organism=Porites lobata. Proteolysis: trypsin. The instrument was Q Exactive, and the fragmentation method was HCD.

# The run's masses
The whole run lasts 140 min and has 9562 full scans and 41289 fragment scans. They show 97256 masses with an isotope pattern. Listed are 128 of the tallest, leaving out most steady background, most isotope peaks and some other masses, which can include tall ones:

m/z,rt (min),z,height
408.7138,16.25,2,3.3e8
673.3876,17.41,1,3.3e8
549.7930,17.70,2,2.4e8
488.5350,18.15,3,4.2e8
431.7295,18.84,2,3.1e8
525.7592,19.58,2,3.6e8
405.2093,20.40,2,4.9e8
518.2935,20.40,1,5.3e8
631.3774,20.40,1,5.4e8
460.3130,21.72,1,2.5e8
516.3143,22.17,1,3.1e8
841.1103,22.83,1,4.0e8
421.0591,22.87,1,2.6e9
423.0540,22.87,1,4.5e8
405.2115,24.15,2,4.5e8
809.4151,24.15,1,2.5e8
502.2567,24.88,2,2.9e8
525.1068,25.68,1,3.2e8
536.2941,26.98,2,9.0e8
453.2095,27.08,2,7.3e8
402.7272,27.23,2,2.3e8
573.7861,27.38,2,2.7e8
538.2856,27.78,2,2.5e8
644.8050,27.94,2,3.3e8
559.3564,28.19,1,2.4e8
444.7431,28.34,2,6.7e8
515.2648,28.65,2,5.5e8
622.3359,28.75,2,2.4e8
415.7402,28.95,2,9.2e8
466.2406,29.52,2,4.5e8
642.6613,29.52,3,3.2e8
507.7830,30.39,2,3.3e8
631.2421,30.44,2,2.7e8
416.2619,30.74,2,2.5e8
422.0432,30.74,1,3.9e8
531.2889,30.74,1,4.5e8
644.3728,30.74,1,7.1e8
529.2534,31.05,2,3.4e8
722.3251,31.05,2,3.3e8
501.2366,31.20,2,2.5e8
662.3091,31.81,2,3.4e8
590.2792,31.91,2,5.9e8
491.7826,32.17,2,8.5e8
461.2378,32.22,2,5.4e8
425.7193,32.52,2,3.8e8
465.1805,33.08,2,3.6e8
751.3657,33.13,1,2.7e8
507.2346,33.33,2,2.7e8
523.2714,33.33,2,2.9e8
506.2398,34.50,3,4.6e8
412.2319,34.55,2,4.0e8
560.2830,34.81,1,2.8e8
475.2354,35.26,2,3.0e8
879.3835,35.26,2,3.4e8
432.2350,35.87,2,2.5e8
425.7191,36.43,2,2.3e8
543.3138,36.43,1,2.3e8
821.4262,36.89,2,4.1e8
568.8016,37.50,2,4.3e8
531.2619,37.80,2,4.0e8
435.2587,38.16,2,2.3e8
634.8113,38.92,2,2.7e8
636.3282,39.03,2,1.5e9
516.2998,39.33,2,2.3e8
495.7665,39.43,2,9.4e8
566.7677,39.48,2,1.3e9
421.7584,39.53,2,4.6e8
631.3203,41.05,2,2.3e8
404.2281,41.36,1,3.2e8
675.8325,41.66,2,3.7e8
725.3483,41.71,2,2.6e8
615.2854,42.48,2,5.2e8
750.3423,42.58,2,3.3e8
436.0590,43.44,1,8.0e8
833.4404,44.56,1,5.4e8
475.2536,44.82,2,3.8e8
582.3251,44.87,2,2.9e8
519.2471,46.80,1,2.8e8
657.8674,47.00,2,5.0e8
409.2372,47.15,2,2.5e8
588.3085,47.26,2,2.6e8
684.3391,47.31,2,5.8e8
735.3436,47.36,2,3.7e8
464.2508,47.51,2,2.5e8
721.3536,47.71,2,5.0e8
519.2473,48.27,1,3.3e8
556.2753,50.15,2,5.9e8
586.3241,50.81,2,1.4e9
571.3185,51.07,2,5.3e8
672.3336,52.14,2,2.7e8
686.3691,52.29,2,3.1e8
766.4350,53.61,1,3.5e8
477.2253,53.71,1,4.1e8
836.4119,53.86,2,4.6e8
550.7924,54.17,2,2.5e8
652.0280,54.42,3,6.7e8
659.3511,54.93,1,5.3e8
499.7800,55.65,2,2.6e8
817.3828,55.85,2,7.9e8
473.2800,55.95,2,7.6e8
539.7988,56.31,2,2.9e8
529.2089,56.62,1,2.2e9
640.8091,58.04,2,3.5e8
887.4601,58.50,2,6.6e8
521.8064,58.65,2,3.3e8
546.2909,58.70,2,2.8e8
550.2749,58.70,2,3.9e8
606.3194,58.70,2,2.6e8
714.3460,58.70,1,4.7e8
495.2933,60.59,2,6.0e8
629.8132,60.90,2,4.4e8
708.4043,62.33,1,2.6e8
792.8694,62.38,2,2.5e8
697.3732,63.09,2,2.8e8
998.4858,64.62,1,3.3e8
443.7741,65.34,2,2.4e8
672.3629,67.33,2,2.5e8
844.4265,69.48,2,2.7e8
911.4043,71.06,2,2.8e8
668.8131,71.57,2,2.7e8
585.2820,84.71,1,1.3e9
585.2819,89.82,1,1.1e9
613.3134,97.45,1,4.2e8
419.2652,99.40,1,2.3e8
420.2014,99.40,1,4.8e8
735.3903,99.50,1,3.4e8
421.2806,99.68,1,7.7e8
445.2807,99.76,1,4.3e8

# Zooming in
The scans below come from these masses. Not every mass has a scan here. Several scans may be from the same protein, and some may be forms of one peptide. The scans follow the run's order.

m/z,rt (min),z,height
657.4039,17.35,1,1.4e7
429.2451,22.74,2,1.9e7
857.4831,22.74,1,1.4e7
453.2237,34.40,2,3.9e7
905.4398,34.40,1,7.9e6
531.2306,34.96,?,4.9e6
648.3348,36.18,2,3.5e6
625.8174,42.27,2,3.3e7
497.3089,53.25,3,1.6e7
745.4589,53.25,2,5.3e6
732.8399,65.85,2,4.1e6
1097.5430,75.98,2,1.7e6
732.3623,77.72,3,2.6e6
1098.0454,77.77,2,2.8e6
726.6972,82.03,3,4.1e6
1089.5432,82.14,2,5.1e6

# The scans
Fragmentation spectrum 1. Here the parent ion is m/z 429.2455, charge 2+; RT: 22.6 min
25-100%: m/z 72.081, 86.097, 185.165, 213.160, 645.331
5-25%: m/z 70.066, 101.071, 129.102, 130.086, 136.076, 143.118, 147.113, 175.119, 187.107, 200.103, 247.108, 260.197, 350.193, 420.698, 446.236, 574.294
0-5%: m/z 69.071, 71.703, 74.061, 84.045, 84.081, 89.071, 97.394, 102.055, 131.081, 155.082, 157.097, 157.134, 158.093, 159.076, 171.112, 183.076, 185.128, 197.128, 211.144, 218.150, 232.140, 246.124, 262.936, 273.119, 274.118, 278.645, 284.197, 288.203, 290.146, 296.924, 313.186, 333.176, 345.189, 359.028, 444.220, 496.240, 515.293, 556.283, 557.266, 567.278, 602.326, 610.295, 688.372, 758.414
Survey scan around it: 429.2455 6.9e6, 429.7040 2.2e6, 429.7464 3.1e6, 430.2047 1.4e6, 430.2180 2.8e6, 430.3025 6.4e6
First choice: VIAQGVDR, probability 0.99
Source protein: Glycosyl transferase family 1 domain-containing protein (PLOB_00045706, A0ABN8N6B5)
Matched peaks: 175.119: y1; 290.146: y2; 446.236: y4; 574.294: y5; 645.331: y6; 758.414: y7; 213.160: b2; 284.197: b3; 158.093: y1-NH3; 273.119: y2-NH3; 556.283: y5-H2O; 557.266: y5-NH3; 278.645: y5-H2O++; 185.165: a2; 129.102: int GV-CO; 157.097: int GV; 157.134: int IA-CO; 185.128: int IA; 200.103: int AQ; 313.186: int IAQ; 72.081: V immonium; 84.045: Q-NH3 immonium; 86.097: L/I immonium; 101.071: Q immonium

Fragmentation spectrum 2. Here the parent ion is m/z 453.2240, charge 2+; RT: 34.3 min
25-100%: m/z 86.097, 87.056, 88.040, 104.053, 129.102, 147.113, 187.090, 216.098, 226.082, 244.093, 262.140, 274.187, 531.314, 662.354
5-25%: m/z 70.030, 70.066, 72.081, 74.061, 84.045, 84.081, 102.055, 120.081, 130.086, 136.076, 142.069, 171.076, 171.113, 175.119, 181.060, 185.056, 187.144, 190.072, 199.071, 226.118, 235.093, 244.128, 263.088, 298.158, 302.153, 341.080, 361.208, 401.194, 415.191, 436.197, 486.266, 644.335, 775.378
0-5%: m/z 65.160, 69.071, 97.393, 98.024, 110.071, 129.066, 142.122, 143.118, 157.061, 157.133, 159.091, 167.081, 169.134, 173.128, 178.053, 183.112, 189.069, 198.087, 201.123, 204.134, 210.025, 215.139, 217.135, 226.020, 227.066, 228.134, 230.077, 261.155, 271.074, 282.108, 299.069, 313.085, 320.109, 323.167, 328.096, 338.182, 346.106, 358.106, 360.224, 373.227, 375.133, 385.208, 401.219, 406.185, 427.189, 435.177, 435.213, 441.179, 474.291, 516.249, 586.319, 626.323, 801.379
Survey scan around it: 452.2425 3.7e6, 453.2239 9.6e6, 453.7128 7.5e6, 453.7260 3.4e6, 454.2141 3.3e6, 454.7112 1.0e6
First choice: NEMGLVDK, probability 0.99
Source protein: Glycosyl transferase family 1 domain-containing protein (PLOB_00045706, A0ABN8N6B5)
Matched peaks: 147.113: y1; 262.140: y2; 361.208: y3; 474.291: y4; 531.314: y5; 662.354: y6; 244.093: b2; 375.133: b3; 129.102: y1-H2O; 130.086: y1-NH3; 244.128: y2-H2O; 323.167: y6-NH3++; 226.082: b2-H2O; 227.066: b2-NH3; 358.106: b3-NH3; 87.056: a1; 216.098: a2; 143.118: int GL-CO; 171.113: int GL; 189.069: int MG; 302.153: int MGL; 385.208: int GLVD; 401.219: int MGLV; 72.081: V immonium; 84.045: E-H2O immonium; 84.081: K-NH3 immonium; 86.097: L/I immonium; 88.040: D immonium; 102.055: E immonium; 104.053: M immonium

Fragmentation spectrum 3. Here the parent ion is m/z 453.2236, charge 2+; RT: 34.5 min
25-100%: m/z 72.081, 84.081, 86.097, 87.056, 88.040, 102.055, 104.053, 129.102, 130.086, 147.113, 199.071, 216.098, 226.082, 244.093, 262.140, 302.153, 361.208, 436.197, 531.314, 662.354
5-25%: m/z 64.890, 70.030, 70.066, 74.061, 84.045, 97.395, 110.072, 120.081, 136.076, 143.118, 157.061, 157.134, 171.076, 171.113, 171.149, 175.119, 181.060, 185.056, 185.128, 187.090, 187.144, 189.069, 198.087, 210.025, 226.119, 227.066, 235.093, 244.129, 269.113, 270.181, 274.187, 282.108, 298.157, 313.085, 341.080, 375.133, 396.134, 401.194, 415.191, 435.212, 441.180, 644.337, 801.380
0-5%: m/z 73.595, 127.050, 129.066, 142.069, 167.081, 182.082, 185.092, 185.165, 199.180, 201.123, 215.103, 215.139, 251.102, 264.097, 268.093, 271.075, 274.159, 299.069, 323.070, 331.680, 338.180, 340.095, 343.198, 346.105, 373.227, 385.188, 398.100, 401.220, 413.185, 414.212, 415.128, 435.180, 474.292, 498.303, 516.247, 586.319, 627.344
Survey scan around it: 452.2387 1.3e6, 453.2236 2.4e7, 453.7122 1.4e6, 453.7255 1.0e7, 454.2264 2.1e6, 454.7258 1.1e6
Same precursor as scan 2 and at about the same time. Recurring here: scan 2's b2, b3, y1, y2, y3, y4, y5 and y6.
First choice: NEMGLVDK, probability 0.99
Source protein: Glycosyl transferase family 1 domain-containing protein (PLOB_00045706, A0ABN8N6B5)
Matched peaks: 147.113: y1; 262.140: y2; 361.208: y3; 474.292: y4; 531.314: y5; 662.354: y6; 331.680: y6++; 244.093: b2; 375.133: b3; 129.102: y1-H2O; 130.086: y1-NH3; 244.129: y2-H2O; 343.198: y3-H2O; 644.337: y6-H2O; 226.082: b2-H2O; 227.066: b2-NH3; 415.128: b4-NH3; 87.056: a1; 216.098: a2; 143.118: int GL-CO; 171.113: int GL; 189.069: int MG; 215.103: int VD; 270.181: int GLV; 302.153: int MGL; 401.220: int MGLV; 72.081: V immonium; 84.045: E-H2O immonium; 84.081: K-NH3 immonium; 86.097: L/I immonium; 88.040: D immonium; 102.055: E immonium; 104.053: M immonium

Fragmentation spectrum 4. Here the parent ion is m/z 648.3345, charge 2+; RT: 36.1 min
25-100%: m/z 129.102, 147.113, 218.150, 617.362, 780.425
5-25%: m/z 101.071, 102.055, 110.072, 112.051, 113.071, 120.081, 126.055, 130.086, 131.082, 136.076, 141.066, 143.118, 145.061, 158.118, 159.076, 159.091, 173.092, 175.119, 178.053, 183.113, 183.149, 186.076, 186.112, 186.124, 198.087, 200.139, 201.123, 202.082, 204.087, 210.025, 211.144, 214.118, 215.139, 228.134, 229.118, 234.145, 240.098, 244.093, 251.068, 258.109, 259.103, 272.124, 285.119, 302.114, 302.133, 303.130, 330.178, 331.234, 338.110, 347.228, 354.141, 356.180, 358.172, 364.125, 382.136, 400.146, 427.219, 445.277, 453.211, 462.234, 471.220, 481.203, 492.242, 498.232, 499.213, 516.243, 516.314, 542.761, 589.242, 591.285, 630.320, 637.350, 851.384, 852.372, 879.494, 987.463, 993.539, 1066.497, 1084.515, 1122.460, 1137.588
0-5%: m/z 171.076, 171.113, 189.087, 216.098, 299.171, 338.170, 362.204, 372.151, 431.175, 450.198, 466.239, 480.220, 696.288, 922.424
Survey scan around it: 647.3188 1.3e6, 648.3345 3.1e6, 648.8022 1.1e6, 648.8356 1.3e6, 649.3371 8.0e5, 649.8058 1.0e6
First choice: GTGSNVYTANIAK, probability 0.99
Source protein: Glycosyl transferase family 1 domain-containing protein (PLOB_00045706, A0ABN8N6B5)
Matched peaks: 147.113: y1; 218.150: y2; 331.234: y3; 445.277: y4; 516.314: y5; 617.362: y6; 780.425: y7; 879.494: y8; 993.539: y9; 1137.588: y11; 159.076: b2; 216.098: b3; 303.130: b4; 516.243: b6; 851.384: b9; 129.102: y1-H2O; 130.086: y1-NH3; 200.139: y2-H2O; 201.123: y2-NH3; 141.066: b2-H2O; 198.087: b3-H2O; 285.119: b4-H2O; 400.146: b5-NH3; 498.232: b6-H2O; 499.213: b6-NH3; 131.082: a2; 145.061: int GS; 173.092: int TA; 186.124: int NV-CO; 202.082: int SN; 214.118: int NV; 228.134: int NI; 259.103: int GSN; 299.171: int ANI; 358.172: int GSNV; 450.198: int YTAN; 136.076: Y immonium

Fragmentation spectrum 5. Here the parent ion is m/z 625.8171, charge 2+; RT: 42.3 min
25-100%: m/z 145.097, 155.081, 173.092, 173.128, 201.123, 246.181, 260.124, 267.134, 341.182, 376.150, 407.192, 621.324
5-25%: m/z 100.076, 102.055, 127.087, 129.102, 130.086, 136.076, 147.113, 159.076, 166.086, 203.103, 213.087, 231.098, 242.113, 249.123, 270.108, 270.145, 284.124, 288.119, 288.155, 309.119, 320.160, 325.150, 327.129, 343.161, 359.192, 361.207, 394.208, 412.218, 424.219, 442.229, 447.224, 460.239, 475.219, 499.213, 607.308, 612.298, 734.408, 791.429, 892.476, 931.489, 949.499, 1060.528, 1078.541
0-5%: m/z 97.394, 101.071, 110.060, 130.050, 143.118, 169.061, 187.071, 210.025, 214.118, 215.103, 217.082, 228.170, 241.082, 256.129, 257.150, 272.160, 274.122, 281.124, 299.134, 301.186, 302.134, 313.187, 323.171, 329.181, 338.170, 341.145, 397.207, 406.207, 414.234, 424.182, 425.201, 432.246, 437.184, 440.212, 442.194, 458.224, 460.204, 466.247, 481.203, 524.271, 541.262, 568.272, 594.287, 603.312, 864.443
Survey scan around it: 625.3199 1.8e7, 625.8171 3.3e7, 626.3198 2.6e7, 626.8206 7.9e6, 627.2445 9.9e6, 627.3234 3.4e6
First choice: ATEGTGIPYDVK, probability 0.99
Source protein: Glycosyl transferase family 1 domain-containing protein (PLOB_00045706, A0ABN8N6B5)
Matched peaks: 147.113: y1; 246.181: y2; 361.207: y3; 524.271: y4; 621.324: y5; 734.408: y6; 791.429: y7; 892.476: y8; 949.499: y9; 1078.541: y10; 173.092: b2; 302.134: b3; 460.204: b5; 129.102: y1-H2O; 130.086: y1-NH3; 228.170: y2-H2O; 603.312: y5-H2O; 359.192: y6-NH3++; 931.489: y9-H2O; 466.247: y9-H2O++; 1060.528: y10-H2O; 155.081: b2-H2O; 284.124: b3-H2O; 341.145: b4-H2O; 442.194: b5-H2O; 499.213: b6-H2O; 612.298: b7-H2O; 145.097: a2; 270.108: int TEG-H2O; 272.160: int TGI; 288.119: int TEG; 329.181: int GTGI; 376.150: int PYD; 475.219: int PYDV; 102.055: E immonium; 136.076: Y immonium

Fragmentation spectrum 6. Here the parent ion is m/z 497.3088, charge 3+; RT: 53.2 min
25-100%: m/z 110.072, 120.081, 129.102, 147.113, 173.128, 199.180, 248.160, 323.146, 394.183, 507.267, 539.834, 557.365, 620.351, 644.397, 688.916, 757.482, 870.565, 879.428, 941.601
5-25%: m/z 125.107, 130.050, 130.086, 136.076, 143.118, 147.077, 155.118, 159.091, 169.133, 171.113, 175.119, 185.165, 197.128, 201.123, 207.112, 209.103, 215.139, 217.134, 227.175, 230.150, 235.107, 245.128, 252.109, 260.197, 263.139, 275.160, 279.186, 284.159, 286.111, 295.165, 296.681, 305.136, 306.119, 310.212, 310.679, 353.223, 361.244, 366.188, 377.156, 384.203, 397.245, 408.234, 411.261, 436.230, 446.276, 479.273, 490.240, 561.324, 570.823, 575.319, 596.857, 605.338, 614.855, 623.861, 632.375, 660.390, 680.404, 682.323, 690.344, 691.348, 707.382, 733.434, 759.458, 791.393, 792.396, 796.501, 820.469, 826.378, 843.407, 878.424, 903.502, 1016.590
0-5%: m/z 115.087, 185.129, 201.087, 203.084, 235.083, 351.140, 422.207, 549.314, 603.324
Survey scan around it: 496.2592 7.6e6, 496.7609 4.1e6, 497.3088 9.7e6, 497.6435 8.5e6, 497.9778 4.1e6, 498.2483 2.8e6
First choice: ILANHAILSPVITK, probability 0.99
Source protein: Glycosyl transferase family 1 domain-containing protein (PLOB_00045706, A0ABN8N6B5)
Matched peaks: 147.113: y1; 248.160: y2; 361.244: y3; 557.365: y5; 279.186: y5++; 644.397: y6; 757.482: y7; 870.565: y8; 941.601: y9; 539.834: y10++; 596.857: y11++; 632.375: y12++; 688.916: y13++; 227.175: b2; 549.314: b5; 275.160: b5++; 620.351: b6; 310.679: b6++; 733.434: b7; 129.102: y1-H2O; 130.086: y1-NH3; 230.150: y2-H2O; 623.861: y12-NH3++; 680.404: y13-NH3++; 603.324: b6-NH3; 199.180: a2; 169.133: int PV-CO; 173.128: int LS-CO; 185.129: int LA; 197.128: int PV; 201.123: int LS; 209.103: int HA; 215.139: int IT; 252.109: int NH; 284.159: int SPV; 310.212: int PVI; 323.146: int ANH; 394.183: int ANHA; 397.245: int LSPV; 411.261: int ILSP; 436.230: int LANH; 110.072: H immonium

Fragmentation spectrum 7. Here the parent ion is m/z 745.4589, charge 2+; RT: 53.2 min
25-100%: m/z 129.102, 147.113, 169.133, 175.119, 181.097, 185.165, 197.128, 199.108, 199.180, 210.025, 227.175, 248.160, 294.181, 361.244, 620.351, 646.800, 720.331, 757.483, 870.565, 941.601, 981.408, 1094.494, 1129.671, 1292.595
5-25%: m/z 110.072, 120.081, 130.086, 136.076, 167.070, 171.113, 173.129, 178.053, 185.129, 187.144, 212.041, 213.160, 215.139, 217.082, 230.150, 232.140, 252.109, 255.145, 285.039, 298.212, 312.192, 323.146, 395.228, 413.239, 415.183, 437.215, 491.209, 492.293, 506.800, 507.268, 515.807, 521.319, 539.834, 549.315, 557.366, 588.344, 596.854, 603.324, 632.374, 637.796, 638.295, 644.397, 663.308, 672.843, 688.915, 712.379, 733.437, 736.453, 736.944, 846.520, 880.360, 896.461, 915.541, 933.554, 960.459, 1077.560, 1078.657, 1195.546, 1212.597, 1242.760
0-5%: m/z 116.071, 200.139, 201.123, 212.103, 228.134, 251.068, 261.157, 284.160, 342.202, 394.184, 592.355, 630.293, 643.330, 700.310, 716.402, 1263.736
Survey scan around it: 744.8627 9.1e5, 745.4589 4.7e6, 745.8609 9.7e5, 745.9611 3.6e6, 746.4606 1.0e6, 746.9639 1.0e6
The same neutral mass as scan 6, in a different charge state and at about the same time. The peaks in common include that scan's y6, y7, y8, y9, y10++, y11++, y12++ and y13++.
First choice: ILANHAILSPVITK, probability 0.99
Source protein: Glycosyl transferase family 1 domain-containing protein (PLOB_00045706, A0ABN8N6B5)
Matched peaks: 147.113: y1; 248.160: y2; 361.244: y3; 557.366: y5; 644.397: y6; 757.483: y7; 870.565: y8; 941.601: y9; 1078.657: y10; 539.834: y10++; 596.854: y11++; 1263.736: y12; 632.374: y12++; 688.915: y13++; 227.175: b2; 298.212: b3; 549.315: b5; 620.351: b6; 733.437: b7; 846.520: b8; 933.554: b9; 515.807: b10++; 1129.671: b11; 1242.760: b12; 129.102: y1-H2O; 130.086: y1-NH3; 230.150: y2-H2O; 588.344: y11-NH3++; 395.228: b4-NH3; 603.324: b6-NH3; 716.402: b7-NH3; 915.541: b9-H2O; 506.800: b10-H2O++; 199.180: a2; 521.319: a5; 592.355: a6; 736.453: prec-H2O++; 736.944: prec-NH3++; 284.160: int SPV; 323.146: int ANH; 394.184: int ANHA; 110.072: H immonium

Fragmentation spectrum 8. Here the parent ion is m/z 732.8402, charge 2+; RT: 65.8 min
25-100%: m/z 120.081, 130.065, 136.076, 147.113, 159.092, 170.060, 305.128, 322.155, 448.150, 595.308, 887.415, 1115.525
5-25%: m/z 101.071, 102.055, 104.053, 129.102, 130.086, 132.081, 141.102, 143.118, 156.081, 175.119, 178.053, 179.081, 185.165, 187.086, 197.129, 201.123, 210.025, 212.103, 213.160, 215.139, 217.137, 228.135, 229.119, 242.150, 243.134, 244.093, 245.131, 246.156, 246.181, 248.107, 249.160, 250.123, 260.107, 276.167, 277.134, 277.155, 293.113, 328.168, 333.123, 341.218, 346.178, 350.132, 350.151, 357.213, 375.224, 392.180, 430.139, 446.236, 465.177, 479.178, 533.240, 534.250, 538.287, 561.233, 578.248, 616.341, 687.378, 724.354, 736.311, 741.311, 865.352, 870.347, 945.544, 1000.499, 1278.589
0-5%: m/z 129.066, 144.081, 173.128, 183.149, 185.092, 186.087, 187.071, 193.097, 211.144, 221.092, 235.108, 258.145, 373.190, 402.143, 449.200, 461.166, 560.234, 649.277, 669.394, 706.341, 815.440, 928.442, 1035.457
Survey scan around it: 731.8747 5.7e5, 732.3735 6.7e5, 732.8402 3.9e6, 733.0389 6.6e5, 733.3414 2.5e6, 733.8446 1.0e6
First choice: WYDLYEGYEVK, probability 0.99
Source protein: Glycosyl transferase family 1 domain-containing protein (PLOB_00045706, A0ABN8N6B5)
Matched peaks: 147.113: y1; 246.181: y2; 375.224: y3; 538.287: y4; 595.308: y5; 724.354: y6; 887.415: y7; 1000.499: y8; 1115.525: y9; 1278.589: y10; 350.151: b2; 465.177: b3; 129.102: y1-H2O; 130.086: y1-NH3; 357.213: y3-H2O; 706.341: y6-H2O; 322.155: a2; 187.071: int EG; 193.097: int GY-CO; 201.123: int DL-CO; 221.092: int GY; 229.119: int DL; 249.160: int LY-CO; 277.155: int LY; 293.113: int YE; 350.132: int YEG; 392.180: int YDL; 449.200: int GYEV; 479.178: int EGYE; 102.055: E immonium; 136.076: Y immonium; 159.092: W immonium

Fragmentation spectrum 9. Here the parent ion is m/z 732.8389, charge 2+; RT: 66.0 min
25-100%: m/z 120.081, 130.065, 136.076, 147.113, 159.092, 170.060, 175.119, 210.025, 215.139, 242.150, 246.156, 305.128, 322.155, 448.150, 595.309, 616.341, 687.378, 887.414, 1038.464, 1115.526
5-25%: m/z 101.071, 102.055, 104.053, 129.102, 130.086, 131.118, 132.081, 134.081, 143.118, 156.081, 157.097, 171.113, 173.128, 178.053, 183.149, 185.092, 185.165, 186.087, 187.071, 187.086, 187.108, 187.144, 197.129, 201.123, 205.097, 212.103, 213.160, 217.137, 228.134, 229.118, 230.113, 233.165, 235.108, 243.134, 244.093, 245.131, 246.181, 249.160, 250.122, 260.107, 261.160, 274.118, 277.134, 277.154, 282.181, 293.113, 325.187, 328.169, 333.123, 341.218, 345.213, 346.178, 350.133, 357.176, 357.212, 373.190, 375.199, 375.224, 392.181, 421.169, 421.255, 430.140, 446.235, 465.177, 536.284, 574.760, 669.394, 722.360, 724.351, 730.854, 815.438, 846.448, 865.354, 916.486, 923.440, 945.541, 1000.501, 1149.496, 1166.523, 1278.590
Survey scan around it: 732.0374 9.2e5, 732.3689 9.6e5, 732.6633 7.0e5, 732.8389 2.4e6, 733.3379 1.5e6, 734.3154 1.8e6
The same precursor as scan 8 and at about the same time. Recurring here: that scan's y2, y3, y5, y6, y7, y8, y9 and y10.
First choice: WYDLYEGYEVK, probability 0.99
Source protein: Glycosyl transferase family 1 domain-containing protein (PLOB_00045706, A0ABN8N6B5)
Matched peaks: 147.113: y1; 246.181: y2; 375.224: y3; 595.309: y5; 724.351: y6; 887.414: y7; 1000.501: y8; 1115.526: y9; 1278.590: y10; 465.177: b3; 129.102: y1-H2O; 130.086: y1-NH3; 357.212: y3-H2O; 322.155: a2; 350.133: int YEG; 392.181: int YDL; 102.055: E immonium; 136.076: Y immonium; 159.092: W immonium

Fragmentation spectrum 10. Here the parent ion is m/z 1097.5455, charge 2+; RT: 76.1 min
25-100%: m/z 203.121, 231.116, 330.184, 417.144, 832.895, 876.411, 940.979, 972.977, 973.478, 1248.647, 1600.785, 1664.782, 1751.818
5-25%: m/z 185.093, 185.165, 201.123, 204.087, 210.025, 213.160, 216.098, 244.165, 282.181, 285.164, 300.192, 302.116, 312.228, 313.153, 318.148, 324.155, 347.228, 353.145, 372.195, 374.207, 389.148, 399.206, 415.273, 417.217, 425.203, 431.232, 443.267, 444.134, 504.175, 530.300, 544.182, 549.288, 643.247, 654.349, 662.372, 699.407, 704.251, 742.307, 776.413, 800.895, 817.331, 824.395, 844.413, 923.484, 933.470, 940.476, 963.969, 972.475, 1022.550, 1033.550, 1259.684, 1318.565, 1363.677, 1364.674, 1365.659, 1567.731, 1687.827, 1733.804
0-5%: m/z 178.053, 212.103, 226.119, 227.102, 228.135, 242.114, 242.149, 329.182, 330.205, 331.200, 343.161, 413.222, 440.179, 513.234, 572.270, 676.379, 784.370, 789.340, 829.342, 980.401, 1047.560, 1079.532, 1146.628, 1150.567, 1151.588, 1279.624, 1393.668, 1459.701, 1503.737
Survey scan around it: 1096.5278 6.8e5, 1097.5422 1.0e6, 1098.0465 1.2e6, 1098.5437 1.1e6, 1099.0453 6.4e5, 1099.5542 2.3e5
First choice: MVVISPGM(ox)DPEVFNLSDSLK, probability 0.99
Source protein: Glycosyl transferase family 1 domain-containing protein (PLOB_00045706, A0ABN8N6B5)
Matched peaks: 347.228: y3; 549.288: y5; 662.372: y6; 776.413: y7; 923.484: y8; 1022.550: y9; 1151.588: y10; 1248.647: y11; 1363.677: y12; 1567.731: y14; 784.370: y14++; 1664.782: y15; 832.895: y15++; 1751.818: y16; 876.411: y16++; 231.116: b2; 330.184: b3; 443.267: b4; 530.300: b5; 330.205: y3-NH3; 1503.737: y14-CH4SO; 1600.785: y15-CH4SO; 800.895: y15-CH4SO++; 1687.827: y16-CH4SO; 1733.804: y16-H2O; 844.413: y16-CH4SO++; 973.478: y18-H2O++; 203.121: a2; 415.273: a4; 185.093: int SP; 185.165: int VI-CO; 201.123: int IS; 213.160: int VI; 227.102: int PE; 228.135: int NL; 242.114: int SPG; 282.181: int VIS-H2O; 300.192: int VIS; 302.116: int PGM(ox); 312.228: int VVI; 389.148: int SPGM(ox); 417.144: int PGM(ox)D; 1364.674: y12 M+1

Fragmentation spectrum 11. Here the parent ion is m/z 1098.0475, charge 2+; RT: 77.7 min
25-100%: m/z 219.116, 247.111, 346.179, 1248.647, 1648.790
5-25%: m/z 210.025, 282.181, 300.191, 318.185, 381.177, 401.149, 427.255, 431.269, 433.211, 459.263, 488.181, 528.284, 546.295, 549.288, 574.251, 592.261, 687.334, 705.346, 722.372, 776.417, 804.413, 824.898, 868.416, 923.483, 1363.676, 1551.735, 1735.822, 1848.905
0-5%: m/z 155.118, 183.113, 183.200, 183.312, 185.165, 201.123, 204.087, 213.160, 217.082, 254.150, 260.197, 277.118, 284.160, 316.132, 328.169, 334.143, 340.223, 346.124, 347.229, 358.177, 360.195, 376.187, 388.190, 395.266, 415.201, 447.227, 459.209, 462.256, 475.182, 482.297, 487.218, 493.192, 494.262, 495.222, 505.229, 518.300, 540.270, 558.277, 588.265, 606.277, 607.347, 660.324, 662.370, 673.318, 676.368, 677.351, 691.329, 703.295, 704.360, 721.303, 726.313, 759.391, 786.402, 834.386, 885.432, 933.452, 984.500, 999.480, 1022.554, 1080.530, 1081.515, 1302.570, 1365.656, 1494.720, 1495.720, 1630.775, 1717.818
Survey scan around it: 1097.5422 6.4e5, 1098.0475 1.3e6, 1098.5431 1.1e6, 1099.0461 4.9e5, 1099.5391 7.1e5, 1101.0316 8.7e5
First choice: M(ox)VVISPGMDPEVFNLSDSLK at M+1, probability 0.99
Source protein: Glycosyl transferase family 1 domain-containing protein (PLOB_00045706, A0ABN8N6B5)
Matched peaks: 260.197: y2; 347.229: y3; 462.256: y4; 549.288: y5; 662.370: y6; 776.417: y7; 923.483: y8; 1022.554: y9; 1248.647: y11; 1363.676: y12; 1494.720: y13; 1551.735: y14; 1648.790: y15; 824.898: y15++; 1735.822: y16; 868.416: y16++; 1848.905: y17; 247.111: b2; 346.179: b3; 459.263: b4; 546.295: b5; 759.391: y7-NH3; 1630.775: y15-H2O; 1717.818: y16-H2O; 183.113: b2-CH4SO; 282.181: b3-CH4SO; 328.169: b3-H2O; 395.266: b4-CH4SO; 482.297: b5-CH4SO; 528.284: b5-H2O; 219.116: a2; 318.185: a3; 431.269: a4; 518.300: a5; 185.165: int VI-CO; 201.123: int IS; 213.160: int VI; 300.191: int VIS; 358.177: int EVF-H2O; 376.187: int EVF; 401.149: int PGMD; 1495.720: y13 M+1

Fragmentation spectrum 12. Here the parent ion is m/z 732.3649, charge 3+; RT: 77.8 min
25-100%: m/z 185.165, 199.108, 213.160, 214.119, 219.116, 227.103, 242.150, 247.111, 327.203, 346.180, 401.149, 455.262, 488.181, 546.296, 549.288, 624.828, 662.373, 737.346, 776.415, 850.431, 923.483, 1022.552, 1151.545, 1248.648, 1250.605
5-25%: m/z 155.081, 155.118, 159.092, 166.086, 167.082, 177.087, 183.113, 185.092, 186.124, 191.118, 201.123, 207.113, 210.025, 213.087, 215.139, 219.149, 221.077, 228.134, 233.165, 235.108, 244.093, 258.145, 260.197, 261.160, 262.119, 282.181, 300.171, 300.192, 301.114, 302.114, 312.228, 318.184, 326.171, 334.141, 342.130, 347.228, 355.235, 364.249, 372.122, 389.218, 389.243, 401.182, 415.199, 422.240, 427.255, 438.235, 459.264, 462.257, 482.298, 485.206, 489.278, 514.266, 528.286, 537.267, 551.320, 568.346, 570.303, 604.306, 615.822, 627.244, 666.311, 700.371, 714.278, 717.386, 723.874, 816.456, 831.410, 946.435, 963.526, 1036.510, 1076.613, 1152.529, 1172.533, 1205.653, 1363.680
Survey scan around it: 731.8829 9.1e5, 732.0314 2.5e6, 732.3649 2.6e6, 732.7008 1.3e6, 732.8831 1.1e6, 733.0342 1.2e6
First choice: M(ox)VVISPGMDPEVFNLSDSLK at M+1, probability 0.99
Source protein: Glycosyl transferase family 1 domain-containing protein (PLOB_00045706, A0ABN8N6B5)
Matched peaks: 260.197: y2; 347.228: y3; 462.257: y4; 549.288: y5; 662.373: y6; 776.415: y7; 923.483: y8; 1022.552: y9; 1248.648: y11; 624.828: y11++; 1363.680: y12; 247.111: b2; 346.180: b3; 459.264: b4; 546.296: b5; 700.371: b7; 831.410: b8; 946.435: b9; 1172.533: b11; 615.822: y11-H2O++; 183.113: b2-CH4SO; 282.181: b3-CH4SO; 482.298: b5-CH4SO; 528.286: b5-H2O; 219.116: a2; 318.184: a3; 300.192: int VIS; 312.228: int VVI; 326.171: int PEV; 342.130: int DPE; 401.149: int PGMD; 627.244: int PGMDPE

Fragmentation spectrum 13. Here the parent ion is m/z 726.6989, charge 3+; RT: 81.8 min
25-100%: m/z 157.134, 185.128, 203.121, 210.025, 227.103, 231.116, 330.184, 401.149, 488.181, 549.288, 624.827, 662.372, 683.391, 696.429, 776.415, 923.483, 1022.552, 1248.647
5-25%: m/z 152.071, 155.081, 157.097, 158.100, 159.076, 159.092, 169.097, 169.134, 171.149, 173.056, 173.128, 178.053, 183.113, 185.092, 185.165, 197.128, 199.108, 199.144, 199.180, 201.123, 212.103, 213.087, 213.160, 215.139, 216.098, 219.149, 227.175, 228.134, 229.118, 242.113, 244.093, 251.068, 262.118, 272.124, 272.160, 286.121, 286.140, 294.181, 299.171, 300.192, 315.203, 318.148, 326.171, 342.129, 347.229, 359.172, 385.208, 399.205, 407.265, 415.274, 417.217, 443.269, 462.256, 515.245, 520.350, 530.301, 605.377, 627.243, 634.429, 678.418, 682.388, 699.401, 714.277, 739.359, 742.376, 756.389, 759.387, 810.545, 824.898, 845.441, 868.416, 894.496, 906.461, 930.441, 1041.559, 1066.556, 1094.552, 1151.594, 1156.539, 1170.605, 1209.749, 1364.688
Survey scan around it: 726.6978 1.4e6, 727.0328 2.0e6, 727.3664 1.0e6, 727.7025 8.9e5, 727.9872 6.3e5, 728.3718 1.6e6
Against scan 10, the neutral mass is about 16.00 Da lighter. Shared peaks include scan 10's y3, y5, y6, y7, y8, y9, y10 and y11. Shifted by that mass, divided by the ion's charge: that scan's y15++ to 824.898, y16++ to 868.416.
First choice: MVVISPGMDPEVFNLSDSLK, probability 0.99
Source protein: Glycosyl transferase family 1 domain-containing protein (PLOB_00045706, A0ABN8N6B5)
Matched peaks: 347.229: y3; 462.256: y4; 549.288: y5; 662.372: y6; 776.415: y7; 923.483: y8; 1022.552: y9; 1151.594: y10; 1248.647: y11; 624.827: y11++; 824.898: y15++; 868.416: y16++; 231.116: b2; 330.184: b3; 443.269: b4; 530.301: b5; 930.441: b9; 1156.539: b11; 759.387: y7-NH3; 906.461: y8-NH3; 203.121: a2; 415.274: a4; 242.113: int SPG; 286.121: int PGM; 300.192: int VIS; 326.171: int PEV; 342.129: int DPE; 401.149: int PGMD; 627.243: int PGMDPE

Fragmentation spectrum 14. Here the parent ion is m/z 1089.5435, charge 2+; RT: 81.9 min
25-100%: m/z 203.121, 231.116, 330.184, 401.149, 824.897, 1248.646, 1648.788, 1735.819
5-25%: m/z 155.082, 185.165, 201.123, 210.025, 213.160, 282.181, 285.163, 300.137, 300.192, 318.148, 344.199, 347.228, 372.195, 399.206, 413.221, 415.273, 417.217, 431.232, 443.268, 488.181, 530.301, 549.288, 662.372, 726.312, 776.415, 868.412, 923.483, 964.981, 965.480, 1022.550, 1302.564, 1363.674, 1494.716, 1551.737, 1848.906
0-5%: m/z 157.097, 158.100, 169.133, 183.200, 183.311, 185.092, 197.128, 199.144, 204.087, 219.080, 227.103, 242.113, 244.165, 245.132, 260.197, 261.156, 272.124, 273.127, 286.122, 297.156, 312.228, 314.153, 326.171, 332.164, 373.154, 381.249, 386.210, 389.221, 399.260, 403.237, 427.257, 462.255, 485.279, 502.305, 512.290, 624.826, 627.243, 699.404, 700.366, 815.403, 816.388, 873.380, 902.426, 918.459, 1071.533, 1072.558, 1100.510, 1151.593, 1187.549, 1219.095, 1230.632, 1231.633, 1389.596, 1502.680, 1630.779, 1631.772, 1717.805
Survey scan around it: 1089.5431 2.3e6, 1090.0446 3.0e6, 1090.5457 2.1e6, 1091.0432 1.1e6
Same neutral mass as scan 13, in a different charge state and at about the same time. Shared peaks include scan 13's y7, y8, y9, y10, y11, y11++, y15++ and y16++.
First choice: MVVISPGMDPEVFNLSDSLK, probability 0.99
Source protein: Glycosyl transferase family 1 domain-containing protein (PLOB_00045706, A0ABN8N6B5)
Matched peaks: 260.197: y2; 347.228: y3; 462.255: y4; 549.288: y5; 662.372: y6; 776.415: y7; 923.483: y8; 1022.550: y9; 1151.593: y10; 1248.646: y11; 624.826: y11++; 1363.674: y12; 1494.716: y13; 1551.737: y14; 1648.788: y15; 824.897: y15++; 1735.819: y16; 868.412: y16++; 1848.906: y17; 231.116: b2; 330.184: b3; 443.268: b4; 530.301: b5; 1230.632: y11-H2O; 1630.779: y15-H2O; 1631.772: y15-NH3; 816.388: y15-NH3++; 1717.805: y16-H2O; 965.480: y18-H2O++; 512.290: b5-H2O; 203.121: a2; 415.273: a4; 502.305: a5; 155.082: int PG; 157.097: int SP-CO; 185.092: int SP; 185.165: int VI-CO; 199.144: int VV; 201.123: int IS; 213.160: int VI; 227.103: int PE; 242.113: int SPG; 282.181: int VIS-H2O; 286.122: int PGM; 300.192: int VIS; 312.228: int VVI; 326.171: int PEV; 373.154: int SPGM; 399.260: int VVIS; 401.149: int PGMD; 627.243: int PGMDPE; 700.366: int PEVFNL; 1231.633: y11-H2O M+1

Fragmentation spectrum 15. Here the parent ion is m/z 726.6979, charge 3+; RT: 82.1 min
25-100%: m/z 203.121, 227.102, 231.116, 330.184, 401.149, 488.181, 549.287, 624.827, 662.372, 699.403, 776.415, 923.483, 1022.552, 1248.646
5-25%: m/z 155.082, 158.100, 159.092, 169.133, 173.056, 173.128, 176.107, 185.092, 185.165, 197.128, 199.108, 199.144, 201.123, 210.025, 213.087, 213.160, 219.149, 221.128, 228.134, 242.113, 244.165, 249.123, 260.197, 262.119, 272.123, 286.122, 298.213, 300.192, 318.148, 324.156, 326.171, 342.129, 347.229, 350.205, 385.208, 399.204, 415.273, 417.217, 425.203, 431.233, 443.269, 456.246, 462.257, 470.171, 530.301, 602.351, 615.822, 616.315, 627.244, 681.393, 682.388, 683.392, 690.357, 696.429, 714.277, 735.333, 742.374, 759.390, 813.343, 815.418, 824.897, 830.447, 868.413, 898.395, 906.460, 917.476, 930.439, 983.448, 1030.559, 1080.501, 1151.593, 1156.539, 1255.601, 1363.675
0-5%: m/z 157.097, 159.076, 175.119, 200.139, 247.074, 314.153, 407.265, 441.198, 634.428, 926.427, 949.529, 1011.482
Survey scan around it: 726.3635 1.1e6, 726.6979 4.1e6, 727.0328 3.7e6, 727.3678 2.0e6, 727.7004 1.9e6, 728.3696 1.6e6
Same neutral mass as scan 14, in a different charge state and at about the same time. The peaks in common include scan 14's y8, y9, y10, y11, y11++, y12, y15++ and y16++.
First choice: MVVISPGMDPEVFNLSDSLK, probability 0.99
Source protein: Glycosyl transferase family 1 domain-containing protein (PLOB_00045706, A0ABN8N6B5)
Matched peaks: 260.197: y2; 347.229: y3; 462.257: y4; 549.287: y5; 662.372: y6; 776.415: y7; 923.483: y8; 1022.552: y9; 1151.593: y10; 1248.646: y11; 624.827: y11++; 1363.675: y12; 824.897: y15++; 868.413: y16++; 231.116: b2; 330.184: b3; 443.269: b4; 530.301: b5; 815.418: b8; 930.439: b9; 1156.539: b11; 1255.601: b12; 759.390: y7-NH3; 906.460: y8-NH3; 615.822: y11-H2O++; 616.315: y11-NH3++; 203.121: a2; 415.273: a4; 155.082: int PG; 157.097: int SP-CO; 173.128: int IS-CO; 185.092: int SP; 185.165: int VI-CO; 199.108: int PE-CO; 199.144: int VV; 200.139: int NL-CO; 201.123: int IS; 213.087: int DP; 213.160: int VI; 227.102: int PE; 228.134: int NL; 242.113: int SPG; 247.074: int MD; 262.119: int FN; 286.122: int PGM; 300.192: int VIS; 326.171: int PEV; 342.129: int DPE; 401.149: int PGMD; 441.198: int DPEV; 627.244: int PGMDPE
Apparently also in the isolation window: FTPPETFYYLSMPGTLSPK, charge 3, m/z 726.03; its peaks: 244.165: y2; 249.123: b2; 602.351: y6; 699.403: y7; 830.447: y8; 917.476: y9; 983.448: b8; 1030.559: y10

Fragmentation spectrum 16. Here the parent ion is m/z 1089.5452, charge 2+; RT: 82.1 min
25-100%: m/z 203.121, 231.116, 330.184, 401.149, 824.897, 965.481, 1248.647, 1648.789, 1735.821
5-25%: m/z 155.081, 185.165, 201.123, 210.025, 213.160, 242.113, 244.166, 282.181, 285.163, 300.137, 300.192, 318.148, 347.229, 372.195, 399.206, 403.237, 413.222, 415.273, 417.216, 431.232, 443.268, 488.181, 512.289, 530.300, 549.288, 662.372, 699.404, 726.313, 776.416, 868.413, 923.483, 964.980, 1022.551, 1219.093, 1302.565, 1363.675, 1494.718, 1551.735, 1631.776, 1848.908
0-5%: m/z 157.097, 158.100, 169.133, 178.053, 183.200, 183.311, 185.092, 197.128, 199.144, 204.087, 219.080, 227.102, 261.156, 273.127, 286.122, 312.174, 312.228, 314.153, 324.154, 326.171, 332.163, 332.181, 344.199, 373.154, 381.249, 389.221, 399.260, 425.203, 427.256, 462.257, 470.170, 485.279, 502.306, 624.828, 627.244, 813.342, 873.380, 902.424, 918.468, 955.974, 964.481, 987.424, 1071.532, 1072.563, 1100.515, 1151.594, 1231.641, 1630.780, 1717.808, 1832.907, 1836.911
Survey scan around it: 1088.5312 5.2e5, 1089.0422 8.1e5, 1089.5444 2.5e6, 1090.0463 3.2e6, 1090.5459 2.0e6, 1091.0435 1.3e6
Same neutral mass as scan 13, in a different charge state and at about the same time. Shared peaks include scan 13's y7, y8, y9, y10, y11, y11++, y15++ and y16++.
First choice: MVVISPGMDPEVFNLSDSLK, probability 0.99
Source protein: Glycosyl transferase family 1 domain-containing protein (PLOB_00045706, A0ABN8N6B5)
Matched peaks: 347.229: y3; 462.257: y4; 549.288: y5; 662.372: y6; 776.416: y7; 923.483: y8; 1022.551: y9; 1151.594: y10; 1248.647: y11; 624.828: y11++; 1363.675: y12; 1494.718: y13; 1551.735: y14; 1648.789: y15; 824.897: y15++; 1735.821: y16; 868.413: y16++; 1848.908: y17; 231.116: b2; 330.184: b3; 443.268: b4; 530.300: b5; 1630.780: y15-H2O; 1631.776: y15-NH3; 1717.808: y16-H2O; 965.481: y18-H2O++; 312.174: b3-H2O; 512.289: b5-H2O; 203.121: a2; 415.273: a4; 502.306: a5; 155.081: int PG; 157.097: int SP-CO; 185.092: int SP; 185.165: int VI-CO; 199.144: int VV; 201.123: int IS; 213.160: int VI; 227.102: int PE; 242.113: int SPG; 282.181: int VIS-H2O; 286.122: int PGM; 300.192: int VIS; 312.228: int VVI; 326.171: int PEV; 373.154: int SPGM; 399.260: int VVIS; 401.149: int PGMD; 627.244: int PGMDPE

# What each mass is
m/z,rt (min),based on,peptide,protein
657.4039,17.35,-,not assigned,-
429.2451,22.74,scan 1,VIAQGVDR,Glycosyl transferase family 1 domain-containing protein (A0ABN8N6B5)
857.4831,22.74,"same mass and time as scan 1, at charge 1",VIAQGVDR,Glycosyl transferase family 1 domain-containing protein (A0ABN8N6B5)
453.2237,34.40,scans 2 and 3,NEMGLVDK,Glycosyl transferase family 1 domain-containing protein (A0ABN8N6B5)
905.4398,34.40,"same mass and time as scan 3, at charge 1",NEMGLVDK,Glycosyl transferase family 1 domain-containing protein (A0ABN8N6B5)
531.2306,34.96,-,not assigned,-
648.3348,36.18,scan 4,GTGSNVYTANIAK,Glycosyl transferase family 1 domain-containing protein (A0ABN8N6B5)
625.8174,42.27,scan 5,ATEGTGIPYDVK,Glycosyl transferase family 1 domain-containing protein (A0ABN8N6B5)
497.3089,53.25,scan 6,ILANHAILSPVITK,Glycosyl transferase family 1 domain-containing protein (A0ABN8N6B5)
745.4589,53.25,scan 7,ILANHAILSPVITK,Glycosyl transferase family 1 domain-containing protein (A0ABN8N6B5)
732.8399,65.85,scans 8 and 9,WYDLYEGYEVK,Glycosyl transferase family 1 domain-containing protein (A0ABN8N6B5)
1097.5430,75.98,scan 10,MVVISPGM(ox)DPEVFNLSDSLK,Glycosyl transferase family 1 domain-containing protein (A0ABN8N6B5)
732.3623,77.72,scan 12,M(ox)VVISPGMDPEVFNLSDSLK at M+1,Glycosyl transferase family 1 domain-containing protein (A0ABN8N6B5)
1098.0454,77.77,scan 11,M(ox)VVISPGMDPEVFNLSDSLK at M+1,Glycosyl transferase family 1 domain-containing protein (A0ABN8N6B5)
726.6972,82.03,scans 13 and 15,MVVISPGMDPEVFNLSDSLK,Glycosyl transferase family 1 domain-containing protein (A0ABN8N6B5)
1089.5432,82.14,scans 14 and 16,MVVISPGMDPEVFNLSDSLK,Glycosyl transferase family 1 domain-containing protein (A0ABN8N6B5)

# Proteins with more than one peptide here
- Scans 1, 2, 3, 4, 5, 6, 7, 8, 9, 10, 11, 12, 13, 14, 15 and 16: 7 peptides of Glycosyl transferase family 1 domain-containing protein (PLOB_00045706, A0ABN8N6B5). These scans cover residues 13-25, 84-94, 118-139, 141-152 and 202-229 of its 530 residues.